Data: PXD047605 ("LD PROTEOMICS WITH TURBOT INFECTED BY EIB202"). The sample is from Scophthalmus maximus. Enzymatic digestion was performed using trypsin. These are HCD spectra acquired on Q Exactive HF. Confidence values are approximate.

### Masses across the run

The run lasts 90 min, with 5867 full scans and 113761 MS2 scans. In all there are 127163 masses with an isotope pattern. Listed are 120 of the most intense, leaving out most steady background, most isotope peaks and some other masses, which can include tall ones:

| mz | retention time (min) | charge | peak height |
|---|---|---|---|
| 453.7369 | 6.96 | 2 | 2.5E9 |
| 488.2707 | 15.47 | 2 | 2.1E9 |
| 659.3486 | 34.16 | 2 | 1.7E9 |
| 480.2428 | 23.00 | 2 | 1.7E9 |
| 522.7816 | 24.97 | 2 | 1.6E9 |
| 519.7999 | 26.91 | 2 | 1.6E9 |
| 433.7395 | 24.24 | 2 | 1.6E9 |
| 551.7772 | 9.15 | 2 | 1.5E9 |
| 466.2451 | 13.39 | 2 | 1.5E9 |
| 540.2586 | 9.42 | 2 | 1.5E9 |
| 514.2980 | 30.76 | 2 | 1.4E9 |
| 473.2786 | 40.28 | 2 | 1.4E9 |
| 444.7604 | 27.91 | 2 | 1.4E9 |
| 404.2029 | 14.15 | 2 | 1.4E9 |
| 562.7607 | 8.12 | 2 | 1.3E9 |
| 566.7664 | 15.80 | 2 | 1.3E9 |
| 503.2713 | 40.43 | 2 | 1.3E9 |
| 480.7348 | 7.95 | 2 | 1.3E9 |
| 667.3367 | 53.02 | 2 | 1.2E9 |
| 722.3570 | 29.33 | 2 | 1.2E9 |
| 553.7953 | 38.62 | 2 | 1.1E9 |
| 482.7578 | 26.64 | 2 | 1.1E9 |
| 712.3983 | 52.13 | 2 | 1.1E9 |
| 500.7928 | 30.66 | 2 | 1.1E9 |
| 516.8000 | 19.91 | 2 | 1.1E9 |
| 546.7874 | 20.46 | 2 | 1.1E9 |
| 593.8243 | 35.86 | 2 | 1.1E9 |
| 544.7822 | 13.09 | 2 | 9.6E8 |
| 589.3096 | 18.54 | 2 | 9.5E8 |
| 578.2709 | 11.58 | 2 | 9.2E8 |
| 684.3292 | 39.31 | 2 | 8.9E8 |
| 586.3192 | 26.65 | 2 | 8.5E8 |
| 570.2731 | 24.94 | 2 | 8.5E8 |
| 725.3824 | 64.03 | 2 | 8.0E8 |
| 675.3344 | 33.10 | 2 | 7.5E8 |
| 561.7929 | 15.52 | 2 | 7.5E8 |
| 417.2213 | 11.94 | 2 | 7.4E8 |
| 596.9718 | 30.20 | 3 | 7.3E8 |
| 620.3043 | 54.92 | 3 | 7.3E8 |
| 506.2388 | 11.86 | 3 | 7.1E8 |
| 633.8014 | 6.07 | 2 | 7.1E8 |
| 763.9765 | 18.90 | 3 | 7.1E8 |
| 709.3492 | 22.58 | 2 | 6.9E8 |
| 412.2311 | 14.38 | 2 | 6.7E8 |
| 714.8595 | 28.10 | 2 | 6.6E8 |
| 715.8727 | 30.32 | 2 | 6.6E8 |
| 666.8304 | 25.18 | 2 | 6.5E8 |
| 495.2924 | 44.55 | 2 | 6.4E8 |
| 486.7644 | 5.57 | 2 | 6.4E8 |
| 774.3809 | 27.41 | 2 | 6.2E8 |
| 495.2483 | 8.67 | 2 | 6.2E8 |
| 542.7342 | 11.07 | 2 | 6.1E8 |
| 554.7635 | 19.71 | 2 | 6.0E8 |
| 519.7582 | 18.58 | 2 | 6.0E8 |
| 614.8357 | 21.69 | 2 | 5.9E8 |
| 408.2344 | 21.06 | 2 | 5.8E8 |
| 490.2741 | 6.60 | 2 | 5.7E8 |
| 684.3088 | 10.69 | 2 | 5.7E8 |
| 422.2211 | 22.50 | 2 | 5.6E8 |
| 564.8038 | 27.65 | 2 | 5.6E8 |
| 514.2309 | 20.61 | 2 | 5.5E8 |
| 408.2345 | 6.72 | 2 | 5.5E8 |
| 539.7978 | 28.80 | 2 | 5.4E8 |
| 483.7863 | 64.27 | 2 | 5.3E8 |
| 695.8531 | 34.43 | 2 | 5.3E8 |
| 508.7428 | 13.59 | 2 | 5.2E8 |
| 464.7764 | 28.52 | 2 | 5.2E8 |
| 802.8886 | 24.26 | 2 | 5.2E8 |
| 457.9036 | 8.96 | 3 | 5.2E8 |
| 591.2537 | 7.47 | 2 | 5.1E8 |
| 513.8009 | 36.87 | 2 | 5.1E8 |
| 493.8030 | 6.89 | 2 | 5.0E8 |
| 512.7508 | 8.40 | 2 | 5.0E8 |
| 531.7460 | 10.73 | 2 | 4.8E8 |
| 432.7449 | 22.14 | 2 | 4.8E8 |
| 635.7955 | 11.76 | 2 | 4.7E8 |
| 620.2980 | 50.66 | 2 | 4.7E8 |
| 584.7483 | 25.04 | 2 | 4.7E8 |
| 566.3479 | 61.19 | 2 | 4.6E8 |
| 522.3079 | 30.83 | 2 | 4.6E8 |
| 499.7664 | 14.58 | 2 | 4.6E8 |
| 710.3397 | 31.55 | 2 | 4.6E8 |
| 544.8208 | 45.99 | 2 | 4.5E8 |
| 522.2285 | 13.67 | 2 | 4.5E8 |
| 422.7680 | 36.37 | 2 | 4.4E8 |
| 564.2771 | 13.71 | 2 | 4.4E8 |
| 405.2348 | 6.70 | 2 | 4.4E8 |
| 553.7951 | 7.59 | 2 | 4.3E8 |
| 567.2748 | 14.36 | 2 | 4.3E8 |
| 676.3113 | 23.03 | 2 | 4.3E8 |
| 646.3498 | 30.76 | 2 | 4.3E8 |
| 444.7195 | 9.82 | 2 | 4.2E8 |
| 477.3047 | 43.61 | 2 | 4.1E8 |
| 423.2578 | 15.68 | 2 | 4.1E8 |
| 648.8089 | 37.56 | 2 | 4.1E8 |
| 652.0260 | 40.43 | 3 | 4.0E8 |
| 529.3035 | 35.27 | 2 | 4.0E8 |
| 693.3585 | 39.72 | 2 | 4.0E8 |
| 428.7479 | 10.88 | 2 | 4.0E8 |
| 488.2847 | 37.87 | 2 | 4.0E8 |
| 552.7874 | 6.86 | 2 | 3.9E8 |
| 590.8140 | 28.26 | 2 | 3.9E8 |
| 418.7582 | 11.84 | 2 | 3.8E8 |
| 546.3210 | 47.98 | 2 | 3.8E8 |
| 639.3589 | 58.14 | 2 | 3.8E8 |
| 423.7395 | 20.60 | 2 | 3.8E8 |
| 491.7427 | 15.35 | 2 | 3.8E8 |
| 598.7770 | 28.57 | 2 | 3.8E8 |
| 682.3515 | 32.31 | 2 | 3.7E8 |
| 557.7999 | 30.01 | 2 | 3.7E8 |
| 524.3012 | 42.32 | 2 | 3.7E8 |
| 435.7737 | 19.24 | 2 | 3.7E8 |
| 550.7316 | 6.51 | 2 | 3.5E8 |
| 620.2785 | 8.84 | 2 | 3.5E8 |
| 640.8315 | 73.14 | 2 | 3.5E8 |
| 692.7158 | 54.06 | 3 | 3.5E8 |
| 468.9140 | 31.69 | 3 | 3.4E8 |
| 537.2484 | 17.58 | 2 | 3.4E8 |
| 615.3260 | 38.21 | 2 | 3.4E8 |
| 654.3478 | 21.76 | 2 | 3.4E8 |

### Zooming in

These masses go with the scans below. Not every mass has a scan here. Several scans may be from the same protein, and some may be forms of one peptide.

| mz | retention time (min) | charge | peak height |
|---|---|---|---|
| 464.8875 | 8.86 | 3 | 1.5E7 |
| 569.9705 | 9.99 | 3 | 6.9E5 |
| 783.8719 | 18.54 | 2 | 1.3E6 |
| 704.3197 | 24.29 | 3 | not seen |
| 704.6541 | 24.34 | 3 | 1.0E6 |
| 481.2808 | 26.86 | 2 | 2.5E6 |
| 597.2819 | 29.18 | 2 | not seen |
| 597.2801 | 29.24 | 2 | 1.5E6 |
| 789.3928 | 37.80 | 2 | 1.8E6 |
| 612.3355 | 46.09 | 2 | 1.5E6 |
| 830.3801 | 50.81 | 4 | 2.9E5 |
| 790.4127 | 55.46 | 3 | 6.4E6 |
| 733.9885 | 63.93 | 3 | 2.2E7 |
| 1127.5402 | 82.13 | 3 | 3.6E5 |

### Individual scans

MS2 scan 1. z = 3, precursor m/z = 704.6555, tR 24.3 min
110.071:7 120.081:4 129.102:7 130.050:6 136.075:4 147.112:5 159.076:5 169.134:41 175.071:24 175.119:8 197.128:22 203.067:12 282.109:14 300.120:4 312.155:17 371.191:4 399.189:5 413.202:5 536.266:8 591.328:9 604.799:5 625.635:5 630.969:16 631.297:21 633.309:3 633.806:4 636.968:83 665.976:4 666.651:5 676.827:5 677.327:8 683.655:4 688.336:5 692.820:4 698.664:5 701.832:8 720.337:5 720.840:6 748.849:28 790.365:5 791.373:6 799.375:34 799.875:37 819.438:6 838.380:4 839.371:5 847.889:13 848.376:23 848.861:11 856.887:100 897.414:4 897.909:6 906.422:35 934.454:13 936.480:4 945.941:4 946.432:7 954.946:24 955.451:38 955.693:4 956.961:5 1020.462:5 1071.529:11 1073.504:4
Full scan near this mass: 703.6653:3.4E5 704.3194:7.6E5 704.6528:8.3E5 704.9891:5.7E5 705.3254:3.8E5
Peptide candidates:
1) DSPVDTGSSGHHDLDTALMR selected as M+1, 0.99
Assigned peaks:
110.071 7 imm(H)
120.081 4 unassigned
129.102 7 unassigned
130.050 6 unassigned
136.075 4 unassigned
147.112 5 unassigned
159.076 5 internal-TG
169.134 41 internal-PV-CO
175.071 24 a(2)
175.119 8 y(1)
197.128 22 internal-PV
203.067 12 b(2)
282.109 14 b(3)-H2O
300.120 4 b(3)
312.155 17 internal-PVD
371.191 4 a(4)
399.189 5 b(4)
413.202 5 internal-PVDT
536.266 8 y(9)++
591.328 9 y(5)
604.799 5 y(10)++
625.635 5 unassigned
630.969 16 unassigned
631.297 21 unassigned
633.309 3 y(11)++
633.806 4 y(11)++ isotope
636.968 83 y(18)+++
665.976 4 y(19)+++
666.651 5 unassigned
676.827 5 y(12)++
677.327 8 y(12)++ isotope
683.655 4 unassigned
688.336 5 y(6)-H2O
692.820 4 unassigned
698.664 5 unassigned
701.832 8 unassigned
720.337 5 y(13)++
720.840 6 y(13)++ isotope
748.849 28 y(14)++
790.365 5 y(15)-H2O++
791.373 6 unassigned
799.375 34 y(15)++
799.875 37 y(15)++ isotope
819.438 6 y(7)
838.380 4 unassigned
839.371 5 unassigned
847.889 13 y(16)-H2O++
848.376 23 y(16)-NH3++
848.861 11 unassigned
856.887 100 y(16)++
897.414 4 y(17)-H2O++
897.909 6 y(17)-NH3++
906.422 35 y(17)++
934.454 13 y(8)
936.480 4 unassigned
945.941 4 y(18)-H2O++
946.432 7 y(18)-NH3++
954.946 24 y(18)++
955.451 38 y(18)++ isotope
955.693 4 unassigned
956.961 5 unassigned
1020.462 5 unassigned
1071.529 11 y(9)
1073.504 4 unassigned

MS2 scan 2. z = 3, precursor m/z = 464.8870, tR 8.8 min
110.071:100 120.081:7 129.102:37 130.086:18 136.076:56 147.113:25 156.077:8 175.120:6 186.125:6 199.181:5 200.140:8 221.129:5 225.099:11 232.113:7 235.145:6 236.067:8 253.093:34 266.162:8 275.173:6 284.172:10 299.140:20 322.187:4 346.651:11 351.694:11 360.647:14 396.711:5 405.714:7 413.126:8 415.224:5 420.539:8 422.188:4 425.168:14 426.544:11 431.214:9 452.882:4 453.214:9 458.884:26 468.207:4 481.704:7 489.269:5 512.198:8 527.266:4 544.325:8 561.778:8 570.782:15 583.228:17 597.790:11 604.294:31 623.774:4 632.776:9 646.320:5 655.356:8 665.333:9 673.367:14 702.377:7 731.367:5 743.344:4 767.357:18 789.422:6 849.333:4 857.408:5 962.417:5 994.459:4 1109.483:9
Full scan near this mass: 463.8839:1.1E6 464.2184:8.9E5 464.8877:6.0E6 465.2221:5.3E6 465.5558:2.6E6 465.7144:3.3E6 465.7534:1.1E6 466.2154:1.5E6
Peptide candidates:
1) DHC[+57.0215]VAHELFHK, 0.99
Assigned peaks:
110.071 100 imm(H)
120.081 7 imm(F)
129.102 37 y(1)-H2O
130.086 18 y(1)-NH3
136.076 56 unassigned
147.113 25 y(1)
156.077 8 unassigned
175.120 6 unassigned
186.125 6 unassigned
199.181 5 unassigned
200.140 8 unassigned
221.129 5 unassigned
225.099 11 a(2)
232.113 7 unassigned
235.145 6 unassigned
236.067 8 unassigned
253.093 34 b(2)
266.162 8 y(2)-H2O
275.173 6 unassigned
284.172 10 y(2)
299.140 20 unassigned
322.187 4 unassigned
346.651 11 unassigned
351.694 11 unassigned
360.647 14 b(6)++
396.711 5 y(6)-H2O++
405.714 7 y(6)++
413.126 8 b(3)
415.224 5 unassigned
420.539 8 unassigned
422.188 4 unassigned
425.168 14 b(7)++
426.544 11 y(10)+++
431.214 9 unassigned
452.882 4 unassigned
453.214 9 unassigned
458.884 26 prec-H2O+++
468.207 4 unassigned
481.704 7 unassigned
489.269 5 unassigned
512.198 8 b(4)
527.266 4 unassigned
544.325 8 y(4)
561.778 8 y(9)-H2O++
570.782 15 y(9)++
583.228 17 b(5)
597.790 11 unassigned
604.294 31 unassigned
623.774 4 b(10)++
632.776 9 unassigned
646.320 5 unassigned
655.356 8 y(5)-H2O
665.333 9 unassigned
673.367 14 y(5)
702.377 7 unassigned
731.367 5 unassigned
743.344 4 unassigned
767.357 18 unassigned
789.422 6 unassigned
849.333 4 b(7)
857.408 5 unassigned
962.417 5 b(8)
994.459 4 unassigned
1109.483 9 b(9)
Probably co-isolated: YYDVDAGK (2+), giving y(3) 275.17, y(5) 489.27, y(6) 604.29, y(7) 767.36

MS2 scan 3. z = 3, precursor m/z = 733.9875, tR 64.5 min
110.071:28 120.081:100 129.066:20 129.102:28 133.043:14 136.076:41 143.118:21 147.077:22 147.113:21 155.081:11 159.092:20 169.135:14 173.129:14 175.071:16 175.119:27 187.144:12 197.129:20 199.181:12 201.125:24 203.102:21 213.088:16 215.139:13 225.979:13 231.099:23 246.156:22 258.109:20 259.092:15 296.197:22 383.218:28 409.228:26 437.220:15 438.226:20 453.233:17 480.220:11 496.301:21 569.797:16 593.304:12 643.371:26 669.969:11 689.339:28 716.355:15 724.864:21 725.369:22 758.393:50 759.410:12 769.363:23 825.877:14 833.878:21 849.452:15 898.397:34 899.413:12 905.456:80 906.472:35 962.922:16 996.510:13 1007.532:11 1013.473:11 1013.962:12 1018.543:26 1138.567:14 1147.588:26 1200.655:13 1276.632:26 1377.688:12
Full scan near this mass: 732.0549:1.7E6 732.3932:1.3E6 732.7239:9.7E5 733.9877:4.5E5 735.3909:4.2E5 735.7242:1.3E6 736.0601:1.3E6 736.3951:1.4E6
Peptide candidates:
1) SSTEEEC[+57.0215]TEELFDFLHAR, 0.99
Assigned peaks:
110.071 28 imm(H)
120.081 100 imm(F)
129.066 20 unassigned
129.102 28 unassigned
133.043 14 imm(C(cam))
136.076 41 unassigned
143.118 21 unassigned
147.077 22 a(2)
147.113 21 unassigned
155.081 11 unassigned
159.092 20 unassigned
169.135 14 unassigned
173.129 14 unassigned
175.071 16 b(2)
175.119 27 y(1)
187.144 12 unassigned
197.129 20 unassigned
199.181 12 unassigned
201.125 24 unassigned
203.102 21 internal-TE-CO
213.088 16 internal-TE-H2O
215.139 13 unassigned
225.979 13 unassigned
231.099 23 internal-TE
246.156 22 y(2)
258.109 20 b(3)-H2O
259.092 15 internal-EE
296.197 22 unassigned
383.218 28 y(3)
409.228 26 unassigned
437.220 15 unassigned
438.226 20 unassigned
453.233 17 y(7)++
480.220 11 unassigned
496.301 21 y(4)
569.797 16 unassigned
593.304 12 unassigned
643.371 26 y(5)
669.969 11 unassigned
689.339 28 y(11)++
716.355 15 unassigned
724.864 21 unassigned
725.369 22 unassigned
758.393 50 y(6)
759.410 12 unassigned
769.363 23 y(12)++
825.877 14 unassigned
833.878 21 y(13)++
849.452 15 unassigned
898.397 34 y(14)++
899.413 12 unassigned
905.456 80 y(7)
906.472 35 unassigned
962.922 16 y(15)++
996.510 13 unassigned
1007.532 11 unassigned
1013.473 11 unassigned
1013.962 12 unassigned
1018.543 26 y(8)
1138.567 14 unassigned
1147.588 26 y(9)
1200.655 13 unassigned
1276.632 26 y(10)
1377.688 12 y(11)

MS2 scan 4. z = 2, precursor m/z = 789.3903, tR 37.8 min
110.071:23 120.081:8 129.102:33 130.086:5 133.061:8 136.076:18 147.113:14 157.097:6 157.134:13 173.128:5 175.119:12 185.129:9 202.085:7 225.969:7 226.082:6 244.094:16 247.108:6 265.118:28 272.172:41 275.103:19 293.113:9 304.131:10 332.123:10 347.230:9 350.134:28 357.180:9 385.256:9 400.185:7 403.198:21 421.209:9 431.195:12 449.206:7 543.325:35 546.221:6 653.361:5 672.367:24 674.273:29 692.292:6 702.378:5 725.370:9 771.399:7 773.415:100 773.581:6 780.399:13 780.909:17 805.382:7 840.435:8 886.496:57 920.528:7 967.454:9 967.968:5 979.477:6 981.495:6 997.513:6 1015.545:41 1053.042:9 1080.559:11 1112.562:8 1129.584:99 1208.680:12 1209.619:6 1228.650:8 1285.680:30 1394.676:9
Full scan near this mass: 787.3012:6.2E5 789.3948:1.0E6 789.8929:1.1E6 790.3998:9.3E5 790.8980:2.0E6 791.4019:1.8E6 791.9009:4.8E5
Peptide candidates:
1) EYGVNEITEGTIPR, 0.99
Assigned peaks:
110.071 23 unassigned
120.081 8 unassigned
129.102 33 internal-GV-CO
130.086 5 unassigned
133.061 8 unassigned
136.076 18 imm(Y)
147.113 14 unassigned
157.097 6 internal-GV
157.134 13 unassigned
173.128 5 unassigned
175.119 12 y(1)
185.129 9 unassigned
202.085 7 unassigned
225.969 7 unassigned
226.082 6 internal-NE-H2O
244.094 16 internal-NE
247.108 6 unassigned
265.118 28 a(2)
272.172 41 y(2)
275.103 19 b(2)-H2O
293.113 9 b(2)
304.131 10 unassigned
332.123 10 b(3)-H2O
347.230 9 unassigned
350.134 28 b(3)
357.180 9 unassigned
385.256 9 y(3)
400.185 7 internal-GVNE
403.198 21 unassigned
421.209 9 a(4)
431.195 12 b(4)-H2O
449.206 7 b(4)
543.325 35 y(5)
546.221 6 b(5)-NH3
653.361 5 unassigned
672.367 24 y(6)
674.273 29 b(6)-H2O
692.292 6 b(6)
702.378 5 unassigned
725.370 9 unassigned
771.399 7 unassigned
773.415 100 y(7)
773.581 6 unassigned
780.399 13 prec-H2O++
780.909 17 unassigned
805.382 7 b(7)
840.435 8 unassigned
886.496 57 y(8)
920.528 7 unassigned
967.454 9 unassigned
967.968 5 unassigned
979.477 6 unassigned
981.495 6 unassigned
997.513 6 unassigned
1015.545 41 y(9)
1053.042 9 unassigned
1080.559 11 unassigned
1112.562 8 y(10)-NH3
1129.584 99 y(10)
1208.680 12 unassigned
1209.619 6 unassigned
1228.650 8 y(11)
1285.680 30 y(12)
1394.676 9 unassigned

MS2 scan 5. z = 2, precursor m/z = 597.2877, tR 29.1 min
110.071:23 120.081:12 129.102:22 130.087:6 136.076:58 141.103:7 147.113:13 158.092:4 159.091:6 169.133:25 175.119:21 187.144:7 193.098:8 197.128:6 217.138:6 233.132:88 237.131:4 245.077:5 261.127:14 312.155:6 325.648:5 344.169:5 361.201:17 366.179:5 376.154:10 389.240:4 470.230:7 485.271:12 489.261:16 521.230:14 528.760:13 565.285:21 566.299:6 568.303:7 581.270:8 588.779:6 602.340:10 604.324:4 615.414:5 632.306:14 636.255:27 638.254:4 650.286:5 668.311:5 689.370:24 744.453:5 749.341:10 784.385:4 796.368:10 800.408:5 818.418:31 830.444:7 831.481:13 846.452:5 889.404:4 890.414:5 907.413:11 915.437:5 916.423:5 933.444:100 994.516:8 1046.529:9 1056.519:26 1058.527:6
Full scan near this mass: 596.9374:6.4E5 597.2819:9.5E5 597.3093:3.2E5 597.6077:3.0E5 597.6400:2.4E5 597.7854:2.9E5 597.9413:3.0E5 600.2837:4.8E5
Peptide candidates:
1) M[+15.9949]IDESLQWR, 0.99
Assigned peaks:
110.071 23 unassigned
120.081 12 unassigned
129.102 22 unassigned
130.087 6 unassigned
136.076 58 unassigned
141.103 7 unassigned
147.113 13 unassigned
158.092 4 y(1)-NH3
159.091 6 imm(W)
169.133 25 unassigned
175.119 21 y(1)
187.144 7 unassigned
193.098 8 unassigned
197.128 6 b(2)-CH4SO
217.138 6 unassigned
233.132 88 a(2)
237.131 4 unassigned
245.077 5 internal-DE
261.127 14 b(2)
312.155 6 b(3)-CH4SO
325.648 5 unassigned
344.169 5 y(2)-NH3
361.201 17 y(2)
366.179 5 unassigned
376.154 10 b(3)
389.240 4 unassigned
470.230 7 unassigned
485.271 12 unassigned
489.261 16 y(3)
521.230 14 unassigned
528.760 13 unassigned
565.285 21 prec-CH4SO++
566.299 6 unassigned
568.303 7 unassigned
581.270 8 unassigned
588.779 6 prec-NH3++
602.340 10 y(4)
604.324 4 unassigned
615.414 5 unassigned
632.306 14 unassigned
636.255 27 unassigned
638.254 4 unassigned
650.286 5 unassigned
668.311 5 unassigned
689.370 24 y(5)
744.453 5 unassigned
749.341 10 unassigned
784.385 4 unassigned
796.368 10 unassigned
800.408 5 y(6)-H2O
818.418 31 y(6)
830.444 7 unassigned
831.481 13 unassigned
846.452 5 unassigned
889.404 4 unassigned
890.414 5 unassigned
907.413 11 unassigned
915.437 5 y(7)-H2O
916.423 5 y(7)-NH3
933.444 100 y(7)
994.516 8 unassigned
1046.529 9 y(8)
1056.519 26 unassigned
1058.527 6 unassigned
Probably co-isolated: KGADIM[+15.9949]YSGTIDC[+57.0215]WR (3+), giving b(5) 485.27, y(3) 521.23, b(6) 632.31, y(4) 636.26, y(5) 749.34, y(7) 907.41

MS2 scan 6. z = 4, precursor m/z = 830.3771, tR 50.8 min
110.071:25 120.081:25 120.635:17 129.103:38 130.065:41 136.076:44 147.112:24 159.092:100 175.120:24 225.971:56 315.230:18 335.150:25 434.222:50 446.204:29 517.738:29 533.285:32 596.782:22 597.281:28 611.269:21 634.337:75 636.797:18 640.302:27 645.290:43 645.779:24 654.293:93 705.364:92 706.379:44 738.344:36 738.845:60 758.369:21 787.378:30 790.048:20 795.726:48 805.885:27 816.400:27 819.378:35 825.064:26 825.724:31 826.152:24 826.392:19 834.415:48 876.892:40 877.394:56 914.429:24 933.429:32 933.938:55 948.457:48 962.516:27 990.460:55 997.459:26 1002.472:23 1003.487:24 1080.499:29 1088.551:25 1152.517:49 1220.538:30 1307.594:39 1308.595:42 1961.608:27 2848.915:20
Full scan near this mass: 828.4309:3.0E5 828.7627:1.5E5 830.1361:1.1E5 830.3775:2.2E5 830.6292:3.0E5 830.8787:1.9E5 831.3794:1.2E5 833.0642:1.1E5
Peptide candidates: none found

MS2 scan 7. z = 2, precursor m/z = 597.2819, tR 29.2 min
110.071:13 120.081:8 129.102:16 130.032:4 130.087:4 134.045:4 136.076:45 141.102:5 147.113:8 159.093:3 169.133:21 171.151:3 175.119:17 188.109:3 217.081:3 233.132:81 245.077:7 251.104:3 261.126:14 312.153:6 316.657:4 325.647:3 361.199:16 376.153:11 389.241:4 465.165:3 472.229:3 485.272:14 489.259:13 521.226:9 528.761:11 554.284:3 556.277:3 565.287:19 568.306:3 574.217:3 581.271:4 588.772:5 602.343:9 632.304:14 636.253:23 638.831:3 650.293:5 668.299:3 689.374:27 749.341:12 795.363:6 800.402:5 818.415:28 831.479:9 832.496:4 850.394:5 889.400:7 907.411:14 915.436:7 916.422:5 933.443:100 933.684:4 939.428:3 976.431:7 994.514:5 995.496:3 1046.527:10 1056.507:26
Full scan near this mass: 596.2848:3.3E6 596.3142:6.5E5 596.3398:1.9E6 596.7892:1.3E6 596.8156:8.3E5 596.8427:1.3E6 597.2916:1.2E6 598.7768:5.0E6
Same precursor as scan 5 and at about the same time. The peaks in common include scan 5's y(1), y(2), y(3), y(4), y(5), y(6), y(7) and y(8).
Peptide candidates:
1) M[+15.9949]IDESLQWR, 0.99
Assigned peaks:
110.071 13 unassigned
120.081 8 unassigned
129.102 16 unassigned
130.032 4 unassigned
130.087 4 unassigned
134.045 4 unassigned
136.076 45 unassigned
141.102 5 unassigned
147.113 8 unassigned
159.093 3 imm(W)
169.133 21 unassigned
171.151 3 unassigned
175.119 17 y(1)
188.109 3 unassigned
217.081 3 internal-ES
233.132 81 a(2)
245.077 7 internal-DE
251.104 3 unassigned
261.126 14 b(2)
312.153 6 b(3)-CH4SO
316.657 4 unassigned
325.647 3 unassigned
361.199 16 y(2)
376.153 11 b(3)
389.241 4 unassigned
465.165 3 unassigned
472.229 3 y(3)-NH3
485.272 14 unassigned
489.259 13 y(3)
521.226 9 unassigned
528.761 11 unassigned
554.284 3 unassigned
556.277 3 unassigned
565.287 19 prec-CH4SO++
568.306 3 unassigned
574.217 3 b(5)-H2O
581.271 4 unassigned
588.772 5 prec-NH3++
602.343 9 y(4)
632.304 14 unassigned
636.253 23 unassigned
638.831 3 unassigned
650.293 5 unassigned
668.299 3 unassigned
689.374 27 y(5)
749.341 12 unassigned
795.363 6 unassigned
800.402 5 y(6)-H2O
818.415 28 y(6)
831.479 9 unassigned
832.496 4 unassigned
850.394 5 unassigned
889.400 7 unassigned
907.411 14 unassigned
915.436 7 y(7)-H2O
916.422 5 y(7)-NH3
933.443 100 y(7)
933.684 4 unassigned
939.428 3 unassigned
976.431 7 unassigned
994.514 5 unassigned
995.496 3 unassigned
1046.527 10 y(8)
1056.507 26 unassigned
Probably co-isolated: KGADIM[+15.9949]YSGTIDC[+57.0215]WR (3+), giving b(5) 485.27, y(3) 521.23, b(6) 632.30, y(4) 636.25, y(5) 749.34, y(6) 850.39, y(7) 907.41, b(9) 939.43

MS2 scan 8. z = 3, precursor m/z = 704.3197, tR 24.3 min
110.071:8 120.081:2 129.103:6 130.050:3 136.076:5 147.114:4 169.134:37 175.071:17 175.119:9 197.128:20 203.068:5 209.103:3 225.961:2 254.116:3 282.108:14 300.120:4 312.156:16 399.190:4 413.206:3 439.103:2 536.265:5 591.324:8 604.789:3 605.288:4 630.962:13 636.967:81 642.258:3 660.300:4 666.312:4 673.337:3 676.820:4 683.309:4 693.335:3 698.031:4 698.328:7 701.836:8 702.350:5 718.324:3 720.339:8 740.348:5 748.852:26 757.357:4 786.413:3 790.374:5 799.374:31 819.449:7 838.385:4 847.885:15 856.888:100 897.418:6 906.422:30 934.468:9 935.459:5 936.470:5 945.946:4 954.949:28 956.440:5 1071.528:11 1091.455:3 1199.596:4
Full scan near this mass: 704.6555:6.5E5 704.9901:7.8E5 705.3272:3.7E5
Peptide candidates:
1) DSPVDTGSSGHHDLDTALMR, 0.99
Assigned peaks:
110.071 8 imm(H)
120.081 2 unassigned
129.103 6 unassigned
130.050 3 unassigned
136.076 5 unassigned
147.114 4 unassigned
169.134 37 internal-PV-CO
175.071 17 a(2)
175.119 9 y(1)
197.128 20 internal-PV
203.068 5 b(2)
209.103 3 unassigned
225.961 2 unassigned
254.116 3 unassigned
282.108 14 b(3)-H2O
300.120 4 b(3)
312.156 16 internal-PVD
399.190 4 b(4)
413.206 3 internal-PVDT
439.103 2 unassigned
536.265 5 y(9)++
591.324 8 y(5)
604.789 3 unassigned
605.288 4 unassigned
630.962 13 unassigned
636.967 81 y(18)+++
642.258 3 unassigned
660.300 4 unassigned
666.312 4 unassigned
673.337 3 unassigned
676.820 4 y(12)++
683.309 4 unassigned
693.335 3 unassigned
698.031 4 unassigned
698.328 7 unassigned
701.836 8 unassigned
702.350 5 unassigned
718.324 3 unassigned
720.339 8 y(13)++
740.348 5 unassigned
748.852 26 y(14)++
757.357 4 unassigned
786.413 3 unassigned
790.374 5 y(15)-H2O++
799.374 31 y(15)++
819.449 7 unassigned
838.385 4 unassigned
847.885 15 y(16)-H2O++
856.888 100 y(16)++
897.418 6 y(17)-H2O++
906.422 30 y(17)++
934.468 9 y(8)
935.459 5 unassigned
936.470 5 unassigned
945.946 4 y(18)-H2O++
954.949 28 y(18)++
956.440 5 unassigned
1071.528 11 y(9)
1091.455 3 unassigned
1199.596 4 unassigned

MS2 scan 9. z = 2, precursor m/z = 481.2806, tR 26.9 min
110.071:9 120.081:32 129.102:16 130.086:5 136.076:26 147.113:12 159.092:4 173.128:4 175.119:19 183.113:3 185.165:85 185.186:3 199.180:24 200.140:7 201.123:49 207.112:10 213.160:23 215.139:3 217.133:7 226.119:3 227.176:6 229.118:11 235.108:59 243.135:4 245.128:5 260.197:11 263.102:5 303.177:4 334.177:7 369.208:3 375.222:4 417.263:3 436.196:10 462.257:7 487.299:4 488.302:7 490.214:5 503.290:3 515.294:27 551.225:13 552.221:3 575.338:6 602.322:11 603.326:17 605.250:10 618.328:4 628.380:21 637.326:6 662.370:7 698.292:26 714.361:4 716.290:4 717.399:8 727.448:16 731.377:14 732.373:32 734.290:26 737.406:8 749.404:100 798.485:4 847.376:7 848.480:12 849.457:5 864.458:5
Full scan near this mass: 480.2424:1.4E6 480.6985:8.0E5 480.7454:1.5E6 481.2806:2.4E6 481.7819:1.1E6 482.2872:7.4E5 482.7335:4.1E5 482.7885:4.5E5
Peptide candidates:
1) LVSSLSDLK, 0.99
Assigned peaks:
110.071 9 unassigned
120.081 32 unassigned
129.102 16 y(1)-H2O
130.086 5 y(1)-NH3
136.076 26 unassigned
147.113 12 y(1)
159.092 4 unassigned
173.128 4 unassigned
175.119 19 unassigned
183.113 3 unassigned
185.165 85 a(2)
185.186 3 unassigned
199.180 24 unassigned
200.140 7 unassigned
201.123 49 unassigned
207.112 10 unassigned
213.160 23 b(2)
215.139 3 unassigned
217.133 7 unassigned
226.119 3 unassigned
227.176 6 unassigned
229.118 11 unassigned
235.108 59 unassigned
243.135 4 unassigned
245.128 5 unassigned
260.197 11 y(2)
263.102 5 unassigned
303.177 4 unassigned
334.177 7 unassigned
369.208 3 b(4)-H2O
375.222 4 y(3)
417.263 3 unassigned
436.196 10 unassigned
462.257 7 y(4)
487.299 4 unassigned
488.302 7 unassigned
490.214 5 unassigned
503.290 3 unassigned
515.294 27 unassigned
551.225 13 unassigned
552.221 3 unassigned
575.338 6 y(5)
602.322 11 unassigned
603.326 17 unassigned
605.250 10 unassigned
618.328 4 unassigned
628.380 21 unassigned
637.326 6 unassigned
662.370 7 y(6)
698.292 26 unassigned
714.361 4 unassigned
716.290 4 unassigned
717.399 8 unassigned
727.448 16 unassigned
731.377 14 unassigned
732.373 32 y(7)-NH3
734.290 26 unassigned
737.406 8 unassigned
749.404 100 y(7)
798.485 4 unassigned
847.376 7 unassigned
848.480 12 y(8)
849.457 5 unassigned
864.458 5 unassigned

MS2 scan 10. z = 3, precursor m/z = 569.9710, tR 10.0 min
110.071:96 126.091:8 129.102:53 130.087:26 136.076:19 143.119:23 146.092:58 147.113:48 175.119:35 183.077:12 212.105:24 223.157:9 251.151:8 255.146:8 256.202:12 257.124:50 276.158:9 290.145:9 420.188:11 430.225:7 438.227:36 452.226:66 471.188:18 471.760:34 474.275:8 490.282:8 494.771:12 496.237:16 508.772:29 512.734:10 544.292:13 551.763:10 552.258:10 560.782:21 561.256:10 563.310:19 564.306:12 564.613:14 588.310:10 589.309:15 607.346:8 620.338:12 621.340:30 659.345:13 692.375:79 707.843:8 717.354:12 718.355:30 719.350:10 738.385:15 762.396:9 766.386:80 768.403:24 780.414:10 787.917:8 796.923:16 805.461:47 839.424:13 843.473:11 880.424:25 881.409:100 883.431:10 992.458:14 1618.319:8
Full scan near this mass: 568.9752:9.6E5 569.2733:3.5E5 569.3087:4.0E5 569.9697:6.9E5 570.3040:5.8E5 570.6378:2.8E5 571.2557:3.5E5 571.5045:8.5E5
Peptide candidates:
1) LREETHHLASYVPR, 0.90
Assigned peaks:
110.071 96 imm(H)
126.091 8 unassigned
129.102 53 unassigned
130.087 26 unassigned
136.076 19 imm(Y)
143.119 23 unassigned
146.092 58 unassigned
147.113 48 unassigned
175.119 35 y(1)
183.077 12 unassigned
212.105 24 unassigned
223.157 9 unassigned
251.151 8 unassigned
255.146 8 y(2)-NH3
256.202 12 unassigned
257.124 50 unassigned
276.158 9 unassigned
290.145 9 unassigned
420.188 11 unassigned
430.225 7 unassigned
438.227 36 unassigned
452.226 66 b(7)++
471.188 18 unassigned
471.760 34 y(8)++
474.275 8 unassigned
490.282 8 unassigned
494.771 12 unassigned
496.237 16 unassigned
508.772 29 b(8)++
512.734 10 unassigned
544.292 13 b(9)++
551.763 10 unassigned
552.258 10 unassigned
560.782 21 unassigned
561.256 10 unassigned
563.310 19 unassigned
564.306 12 unassigned
564.613 14 unassigned
588.310 10 unassigned
589.309 15 unassigned
607.346 8 unassigned
620.338 12 unassigned
621.340 30 y(5)
659.345 13 unassigned
692.375 79 y(6)
707.843 8 unassigned
717.354 12 unassigned
718.355 30 unassigned
719.350 10 unassigned
738.385 15 unassigned
762.396 9 unassigned
766.386 80 b(6)
768.403 24 unassigned
780.414 10 unassigned
787.917 8 unassigned
796.923 16 unassigned
805.461 47 y(7)
839.424 13 unassigned
843.473 11 unassigned
880.424 25 unassigned
881.409 100 unassigned
883.431 10 unassigned
992.458 14 unassigned
1618.319 8 unassigned

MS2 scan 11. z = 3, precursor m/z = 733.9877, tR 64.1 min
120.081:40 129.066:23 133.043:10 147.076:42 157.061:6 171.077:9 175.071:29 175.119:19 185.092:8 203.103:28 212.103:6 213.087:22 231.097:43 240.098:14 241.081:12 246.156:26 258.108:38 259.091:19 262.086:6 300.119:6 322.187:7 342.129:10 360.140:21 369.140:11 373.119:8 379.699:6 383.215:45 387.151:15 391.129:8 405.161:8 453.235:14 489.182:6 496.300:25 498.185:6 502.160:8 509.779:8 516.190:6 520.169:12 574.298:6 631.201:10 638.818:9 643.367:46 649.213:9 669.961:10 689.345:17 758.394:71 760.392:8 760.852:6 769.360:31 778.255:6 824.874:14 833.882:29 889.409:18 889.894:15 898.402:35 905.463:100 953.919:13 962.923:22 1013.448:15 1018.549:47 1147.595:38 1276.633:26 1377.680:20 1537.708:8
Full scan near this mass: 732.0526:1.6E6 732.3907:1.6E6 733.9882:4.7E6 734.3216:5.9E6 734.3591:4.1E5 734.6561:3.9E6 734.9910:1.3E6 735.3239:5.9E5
Same precursor as scan 3 and at about the same time. Recurring here: scan 3's y(9), y(10), y(11), y(11)++, y(12)++, y(13)++, y(14)++ and y(15)++.
Peptide candidates:
1) SSTEEEC[+57.0215]TEELFDFLHAR, 0.99
Assigned peaks:
120.081 40 imm(F)
129.066 23 unassigned
133.043 10 imm(C(cam))
147.076 42 a(2)
157.061 6 b(2)-H2O
171.077 9 unassigned
175.071 29 b(2)
175.119 19 y(1)
185.092 8 unassigned
203.103 28 internal-TE-CO
212.103 6 unassigned
213.087 22 internal-TE-H2O
231.097 43 internal-TE
240.098 14 unassigned
241.081 12 internal-EE-H2O
246.156 26 y(2)
258.108 38 b(3)-H2O
259.091 19 internal-EE
262.086 6 internal-C[+57.0215]T
300.119 6 unassigned
322.187 7 y(5)++
342.129 10 internal-TEE-H2O
360.140 21 internal-TEE
369.140 11 unassigned
373.119 8 internal-EC[+57.0215]T-H2O
379.699 6 y(6)++
383.215 45 y(3)
387.151 15 b(4)-H2O
391.129 8 internal-EC[+57.0215]T
405.161 8 b(4)
453.235 14 y(7)++
489.182 6 internal-TEEE
496.300 25 y(4)
498.185 6 unassigned
502.160 8 unassigned
509.779 8 y(8)++
516.190 6 b(5)-H2O
520.169 12 internal-EEC[+57.0215]T
574.298 6 y(9)++
631.201 10 unassigned
638.818 9 y(10)++
643.367 46 y(5)
649.213 9 unassigned
669.961 10 unassigned
689.345 17 y(11)++
758.394 71 y(6)
760.392 8 unassigned
760.852 6 y(12)-NH3++
769.360 31 y(12)++
778.255 6 unassigned
824.874 14 y(13)-H2O++
833.882 29 y(13)++
889.409 18 unassigned
889.894 15 y(14)-NH3++
898.402 35 y(14)++
905.463 100 y(7)
953.919 13 y(15)-H2O++
962.923 22 y(15)++
1013.448 15 y(16)++
1018.549 47 y(8)
1147.595 38 y(9)
1276.633 26 y(10)
1377.680 20 y(11)
1537.708 8 y(12)

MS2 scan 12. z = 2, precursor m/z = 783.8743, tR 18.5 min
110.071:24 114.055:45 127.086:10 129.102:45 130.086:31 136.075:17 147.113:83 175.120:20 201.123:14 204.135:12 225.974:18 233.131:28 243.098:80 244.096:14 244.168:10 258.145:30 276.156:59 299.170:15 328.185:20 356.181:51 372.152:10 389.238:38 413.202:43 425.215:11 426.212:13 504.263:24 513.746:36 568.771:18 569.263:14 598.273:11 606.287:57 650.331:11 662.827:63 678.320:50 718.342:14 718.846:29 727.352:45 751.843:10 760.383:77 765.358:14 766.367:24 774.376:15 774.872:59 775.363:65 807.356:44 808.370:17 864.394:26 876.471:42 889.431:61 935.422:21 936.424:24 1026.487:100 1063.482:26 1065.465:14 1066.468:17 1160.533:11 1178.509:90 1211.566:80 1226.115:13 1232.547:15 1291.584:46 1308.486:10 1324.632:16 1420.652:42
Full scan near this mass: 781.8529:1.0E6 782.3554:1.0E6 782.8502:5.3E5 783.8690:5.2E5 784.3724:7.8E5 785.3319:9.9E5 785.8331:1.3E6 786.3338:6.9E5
Peptide candidates:
1) [+42.0106]-AELGQHEGAQDLEK, 0.99
Assigned peaks:
110.071 24 imm(H)
114.055 45 b(1)
127.086 10 unassigned
129.102 45 y(1)-H2O
130.086 31 y(1)-NH3
136.075 17 unassigned
147.113 83 y(1)
175.120 20 unassigned
201.123 14 unassigned
204.135 12 unassigned
225.974 18 unassigned
233.131 28 unassigned
243.098 80 b(2)
244.096 14 unassigned
244.168 10 unassigned
258.145 30 y(2)-H2O
276.156 59 y(2)
299.170 15 internal-LGQ
328.185 20 a(3)
356.181 51 b(3)
372.152 10 internal-GAQD
389.238 38 y(3)
413.202 43 b(4)
425.215 11 unassigned
426.212 13 unassigned
504.263 24 y(4)
513.746 36 y(9)++
568.771 18 y(10)-H2O++
569.263 14 y(10)-NH3++
598.273 11 unassigned
606.287 57 y(11)++
650.331 11 unassigned
662.827 63 y(12)++
678.320 50 b(6)
718.342 14 y(13)-H2O++
718.846 29 unassigned
727.352 45 y(13)++
751.843 10 unassigned
760.383 77 y(7)
765.358 14 unassigned
766.367 24 unassigned
774.376 15 unassigned
774.872 59 prec-H2O++
775.363 65 prec-NH3++
807.356 44 b(7)
808.370 17 unassigned
864.394 26 b(8)
876.471 42 unassigned
889.431 61 y(8)
935.422 21 b(9)
936.424 24 b(9) isotope
1026.487 100 y(9)
1063.482 26 b(10)
1065.465 14 unassigned
1066.468 17 unassigned
1160.533 11 unassigned
1178.509 90 b(11)
1211.566 80 y(11)
1226.115 13 unassigned
1232.547 15 unassigned
1291.584 46 b(12)
1308.486 10 unassigned
1324.632 16 unassigned
1420.652 42 unassigned

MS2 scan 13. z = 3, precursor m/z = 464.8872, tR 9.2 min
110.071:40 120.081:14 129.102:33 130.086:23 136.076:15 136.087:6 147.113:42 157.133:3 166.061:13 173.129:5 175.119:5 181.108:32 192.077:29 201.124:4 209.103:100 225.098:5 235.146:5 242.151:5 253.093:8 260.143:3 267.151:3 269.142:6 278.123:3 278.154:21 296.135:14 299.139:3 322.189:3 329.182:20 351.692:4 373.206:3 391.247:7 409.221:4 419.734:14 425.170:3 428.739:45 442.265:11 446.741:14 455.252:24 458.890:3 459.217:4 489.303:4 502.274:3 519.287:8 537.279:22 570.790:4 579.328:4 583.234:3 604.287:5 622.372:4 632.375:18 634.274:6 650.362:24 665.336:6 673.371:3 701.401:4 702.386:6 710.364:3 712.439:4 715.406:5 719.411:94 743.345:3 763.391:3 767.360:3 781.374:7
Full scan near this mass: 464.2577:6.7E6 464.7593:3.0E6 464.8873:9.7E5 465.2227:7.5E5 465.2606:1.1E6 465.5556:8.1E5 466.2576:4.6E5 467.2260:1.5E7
Same precursor as scan 2 and at about the same time. Recurring here: that scan's b(2), b(5), b(7)++, y(1), y(5) and y(9)++.
Peptide candidates:
1) DHC[+57.0215]VAHELFHK, 0.90
Assigned peaks:
110.071 40 imm(H)
120.081 14 imm(F)
129.102 33 y(1)-H2O
130.086 23 y(1)-NH3
136.076 15 unassigned
136.087 6 unassigned
147.113 42 y(1)
157.133 3 unassigned
166.061 13 unassigned
173.129 5 unassigned
175.119 5 unassigned
181.108 32 unassigned
192.077 29 unassigned
201.124 4 unassigned
209.103 100 unassigned
225.098 5 a(2)
235.146 5 unassigned
242.151 5 unassigned
253.093 8 b(2)
260.143 3 unassigned
267.151 3 unassigned
269.142 6 unassigned
278.123 3 unassigned
278.154 21 unassigned
296.135 14 unassigned
299.139 3 unassigned
322.189 3 unassigned
329.182 20 unassigned
351.692 4 unassigned
373.206 3 unassigned
391.247 7 unassigned
409.221 4 unassigned
419.734 14 unassigned
425.170 3 b(7)++
428.739 45 unassigned
442.265 11 unassigned
446.741 14 unassigned
455.252 24 unassigned
458.890 3 prec-H2O+++
459.217 4 prec-NH3+++
489.303 4 unassigned
502.274 3 unassigned
519.287 8 unassigned
537.279 22 unassigned
570.790 4 y(9)++
579.328 4 unassigned
583.234 3 b(5)
604.287 5 unassigned
622.372 4 unassigned
632.375 18 unassigned
634.274 6 unassigned
650.362 24 unassigned
665.336 6 unassigned
673.371 3 y(5)
701.401 4 unassigned
702.386 6 unassigned
710.364 3 unassigned
712.439 4 unassigned
715.406 5 unassigned
719.411 94 unassigned
743.345 3 unassigned
763.391 3 unassigned
767.360 3 unassigned
781.374 7 unassigned
Probably co-isolated: AHSIQIMK (2+), giving b(2) 209.10, y(2) 278.15, b(3) 296.14, b(4) 409.22, b(5) 537.28, b(6) 650.36, y(6) 719.41

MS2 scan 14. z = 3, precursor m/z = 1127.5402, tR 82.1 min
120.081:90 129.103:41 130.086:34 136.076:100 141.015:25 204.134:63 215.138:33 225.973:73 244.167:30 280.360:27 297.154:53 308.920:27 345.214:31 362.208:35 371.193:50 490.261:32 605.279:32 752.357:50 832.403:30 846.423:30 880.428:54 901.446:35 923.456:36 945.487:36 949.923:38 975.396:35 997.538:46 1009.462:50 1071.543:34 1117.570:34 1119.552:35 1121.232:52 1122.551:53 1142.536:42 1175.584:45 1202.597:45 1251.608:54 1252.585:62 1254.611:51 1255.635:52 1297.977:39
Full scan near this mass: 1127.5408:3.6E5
Peptide candidates:
1) DVGVIAM[+15.9949]ELYFPAQYVDQAELEQFDGASAGK selected as M+3, 0.90
Assigned peaks:
120.081 90 imm(F)
129.103 41 y(1)-H2O
130.086 34 y(1)-NH3
136.076 100 imm(Y)
141.015 25 unassigned
204.134 63 y(2)
215.138 33 unassigned
225.973 73 unassigned
244.167 30 unassigned
280.360 27 unassigned
297.154 53 internal-PAQ
308.920 27 unassigned
345.214 31 unassigned
362.208 35 y(4)
371.193 50 b(4)
490.261 32 y(6)
605.279 32 y(7)
752.357 50 y(8)
832.403 30 unassigned
846.423 30 unassigned
880.428 54 y(9)
901.446 35 unassigned
923.456 36 unassigned
945.487 36 unassigned
949.923 38 unassigned
975.396 35 unassigned
997.538 46 unassigned
1009.462 50 y(10)
1071.543 34 unassigned
1117.570 34 unassigned
1119.552 35 unassigned
1121.232 52 unassigned
1122.551 53 y(11)
1142.536 42 unassigned
1175.584 45 unassigned
1202.597 45 unassigned
1251.608 54 y(12)
1252.585 62 unassigned
1254.611 51 b(11)
1255.635 52 unassigned
1297.977 39 unassigned

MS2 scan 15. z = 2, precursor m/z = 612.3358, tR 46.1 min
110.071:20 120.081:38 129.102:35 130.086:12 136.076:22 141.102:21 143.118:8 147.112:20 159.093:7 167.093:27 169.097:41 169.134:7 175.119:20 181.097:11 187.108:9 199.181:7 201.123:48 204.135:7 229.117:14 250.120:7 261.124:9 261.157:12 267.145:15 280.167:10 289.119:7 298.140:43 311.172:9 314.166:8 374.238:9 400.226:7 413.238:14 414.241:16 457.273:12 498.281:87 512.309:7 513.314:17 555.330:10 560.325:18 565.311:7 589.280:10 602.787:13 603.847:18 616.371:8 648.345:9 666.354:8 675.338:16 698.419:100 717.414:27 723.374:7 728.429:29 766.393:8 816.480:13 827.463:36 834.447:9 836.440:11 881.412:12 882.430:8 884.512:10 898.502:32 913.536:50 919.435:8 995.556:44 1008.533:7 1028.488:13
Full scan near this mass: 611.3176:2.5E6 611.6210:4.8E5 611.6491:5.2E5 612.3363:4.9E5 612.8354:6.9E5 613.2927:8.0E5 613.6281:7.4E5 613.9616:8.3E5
Peptide candidates:
1) DLPAEPELLAR, 0.99
Assigned peaks:
110.071 20 unassigned
120.081 38 unassigned
129.102 35 unassigned
130.086 12 unassigned
136.076 22 unassigned
141.102 21 unassigned
143.118 8 unassigned
147.112 20 unassigned
159.093 7 unassigned
167.093 27 unassigned
169.097 41 unassigned
169.134 7 unassigned
175.119 20 y(1)
181.097 11 unassigned
187.108 9 unassigned
199.181 7 unassigned
201.123 48 a(2)
204.135 7 unassigned
229.117 14 b(2)
250.120 7 unassigned
261.124 9 unassigned
261.157 12 unassigned
267.145 15 unassigned
280.167 10 unassigned
289.119 7 unassigned
298.140 43 internal-PAE
311.172 9 unassigned
314.166 8 unassigned
374.238 9 unassigned
400.226 7 unassigned
413.238 14 unassigned
414.241 16 y(7)++
457.273 12 unassigned
498.281 87 y(9)++
512.309 7 unassigned
513.314 17 unassigned
555.330 10 unassigned
560.325 18 unassigned
565.311 7 unassigned
589.280 10 unassigned
602.787 13 unassigned
603.847 18 unassigned
616.371 8 unassigned
648.345 9 unassigned
666.354 8 unassigned
675.338 16 unassigned
698.419 100 y(6)
717.414 27 unassigned
723.374 7 unassigned
728.429 29 unassigned
766.393 8 unassigned
816.480 13 unassigned
827.463 36 y(7)
834.447 9 unassigned
836.440 11 unassigned
881.412 12 unassigned
882.430 8 unassigned
884.512 10 unassigned
898.502 32 y(8)
913.536 50 unassigned
919.435 8 unassigned
995.556 44 y(9)
1008.533 7 unassigned
1028.488 13 unassigned

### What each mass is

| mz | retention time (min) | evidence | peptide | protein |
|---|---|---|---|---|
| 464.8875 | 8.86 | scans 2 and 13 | DHC[+57.0215]VAHELFHK | Cytochrome b-c1 complex subunit 6 (A0A2U9BJU7) |
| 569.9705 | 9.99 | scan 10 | LREETHHLASYVPR | 3-hydroxy-3-methylglutaryl coenzyme A synthase (A0A6A4SF83) |
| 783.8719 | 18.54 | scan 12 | [+42.0106]-AELGQHEGAQDLEK | Motile sperm domain-containing protein 2 (A0A6A4S5W4) |
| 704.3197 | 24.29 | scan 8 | DSPVDTGSSGHHDLDTALMR | Motile sperm domain-containing protein 2 (A0A6A4S5W4) |
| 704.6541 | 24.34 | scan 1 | DSPVDTGSSGHHDLDTALMR selected as M+1 | Motile sperm domain-containing protein 2 (A0A6A4S5W4) |
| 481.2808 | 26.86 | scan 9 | LVSSLSDLK | 3-hydroxy-3-methylglutaryl coenzyme A synthase (A0A6A4SF83) |
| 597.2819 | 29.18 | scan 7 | M[+15.9949]IDESLQWR | Motile sperm domain-containing protein 2 (A0A6A4S5W4) |
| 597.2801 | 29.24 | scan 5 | M[+15.9949]IDESLQWR | Motile sperm domain-containing protein 2 (A0A6A4S5W4) |
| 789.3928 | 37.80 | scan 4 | EYGVNEITEGTIPR | Motile sperm domain-containing protein 2 (A0A6A4S5W4) |
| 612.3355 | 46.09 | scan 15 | DLPAEPELLAR | 3-hydroxy-3-methylglutaryl coenzyme A synthase (A0A6A4SF83) |
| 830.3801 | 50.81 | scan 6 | unknown | - |
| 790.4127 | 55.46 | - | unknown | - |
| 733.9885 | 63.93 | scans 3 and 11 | SSTEEEC[+57.0215]TEELFDFLHAR | Cytochrome b-c1 complex subunit 6 (A0A2U9BJU7) |
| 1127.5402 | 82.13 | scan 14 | DVGVIAM[+15.9949]ELYFPAQYVDQAELEQFDGASAGK selected as M+3 | 3-hydroxy-3-methylglutaryl coenzyme A synthase (A0A6A4SF83) |

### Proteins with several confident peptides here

- Scans 1, 4, 5, 7, 8 and 12: 4 peptides of Motile sperm domain-containing protein 2 (F2P81_021258, A0A6A4S5W4). These scans cover residues 2-15, 68-76, 78-91 and 444-463 of its 510 residues.
- Scans 2, 3, 11 and 13: 2 peptides of Cytochrome b-c1 complex subunit 6 (SMAX5B_005835, A0A2U9BJU7). These scans cover residues 69-97 of its 99 residues.
- Scans 9, 10, 14 and 15: 4 peptides of 3-hydroxy-3-methylglutaryl coenzyme A synthase (F2P81_016452, A0A6A4SF83). These scans cover residues 1407-1437, 1793-1801, 1821-1834 and 1866-1876 of its 1890 residues.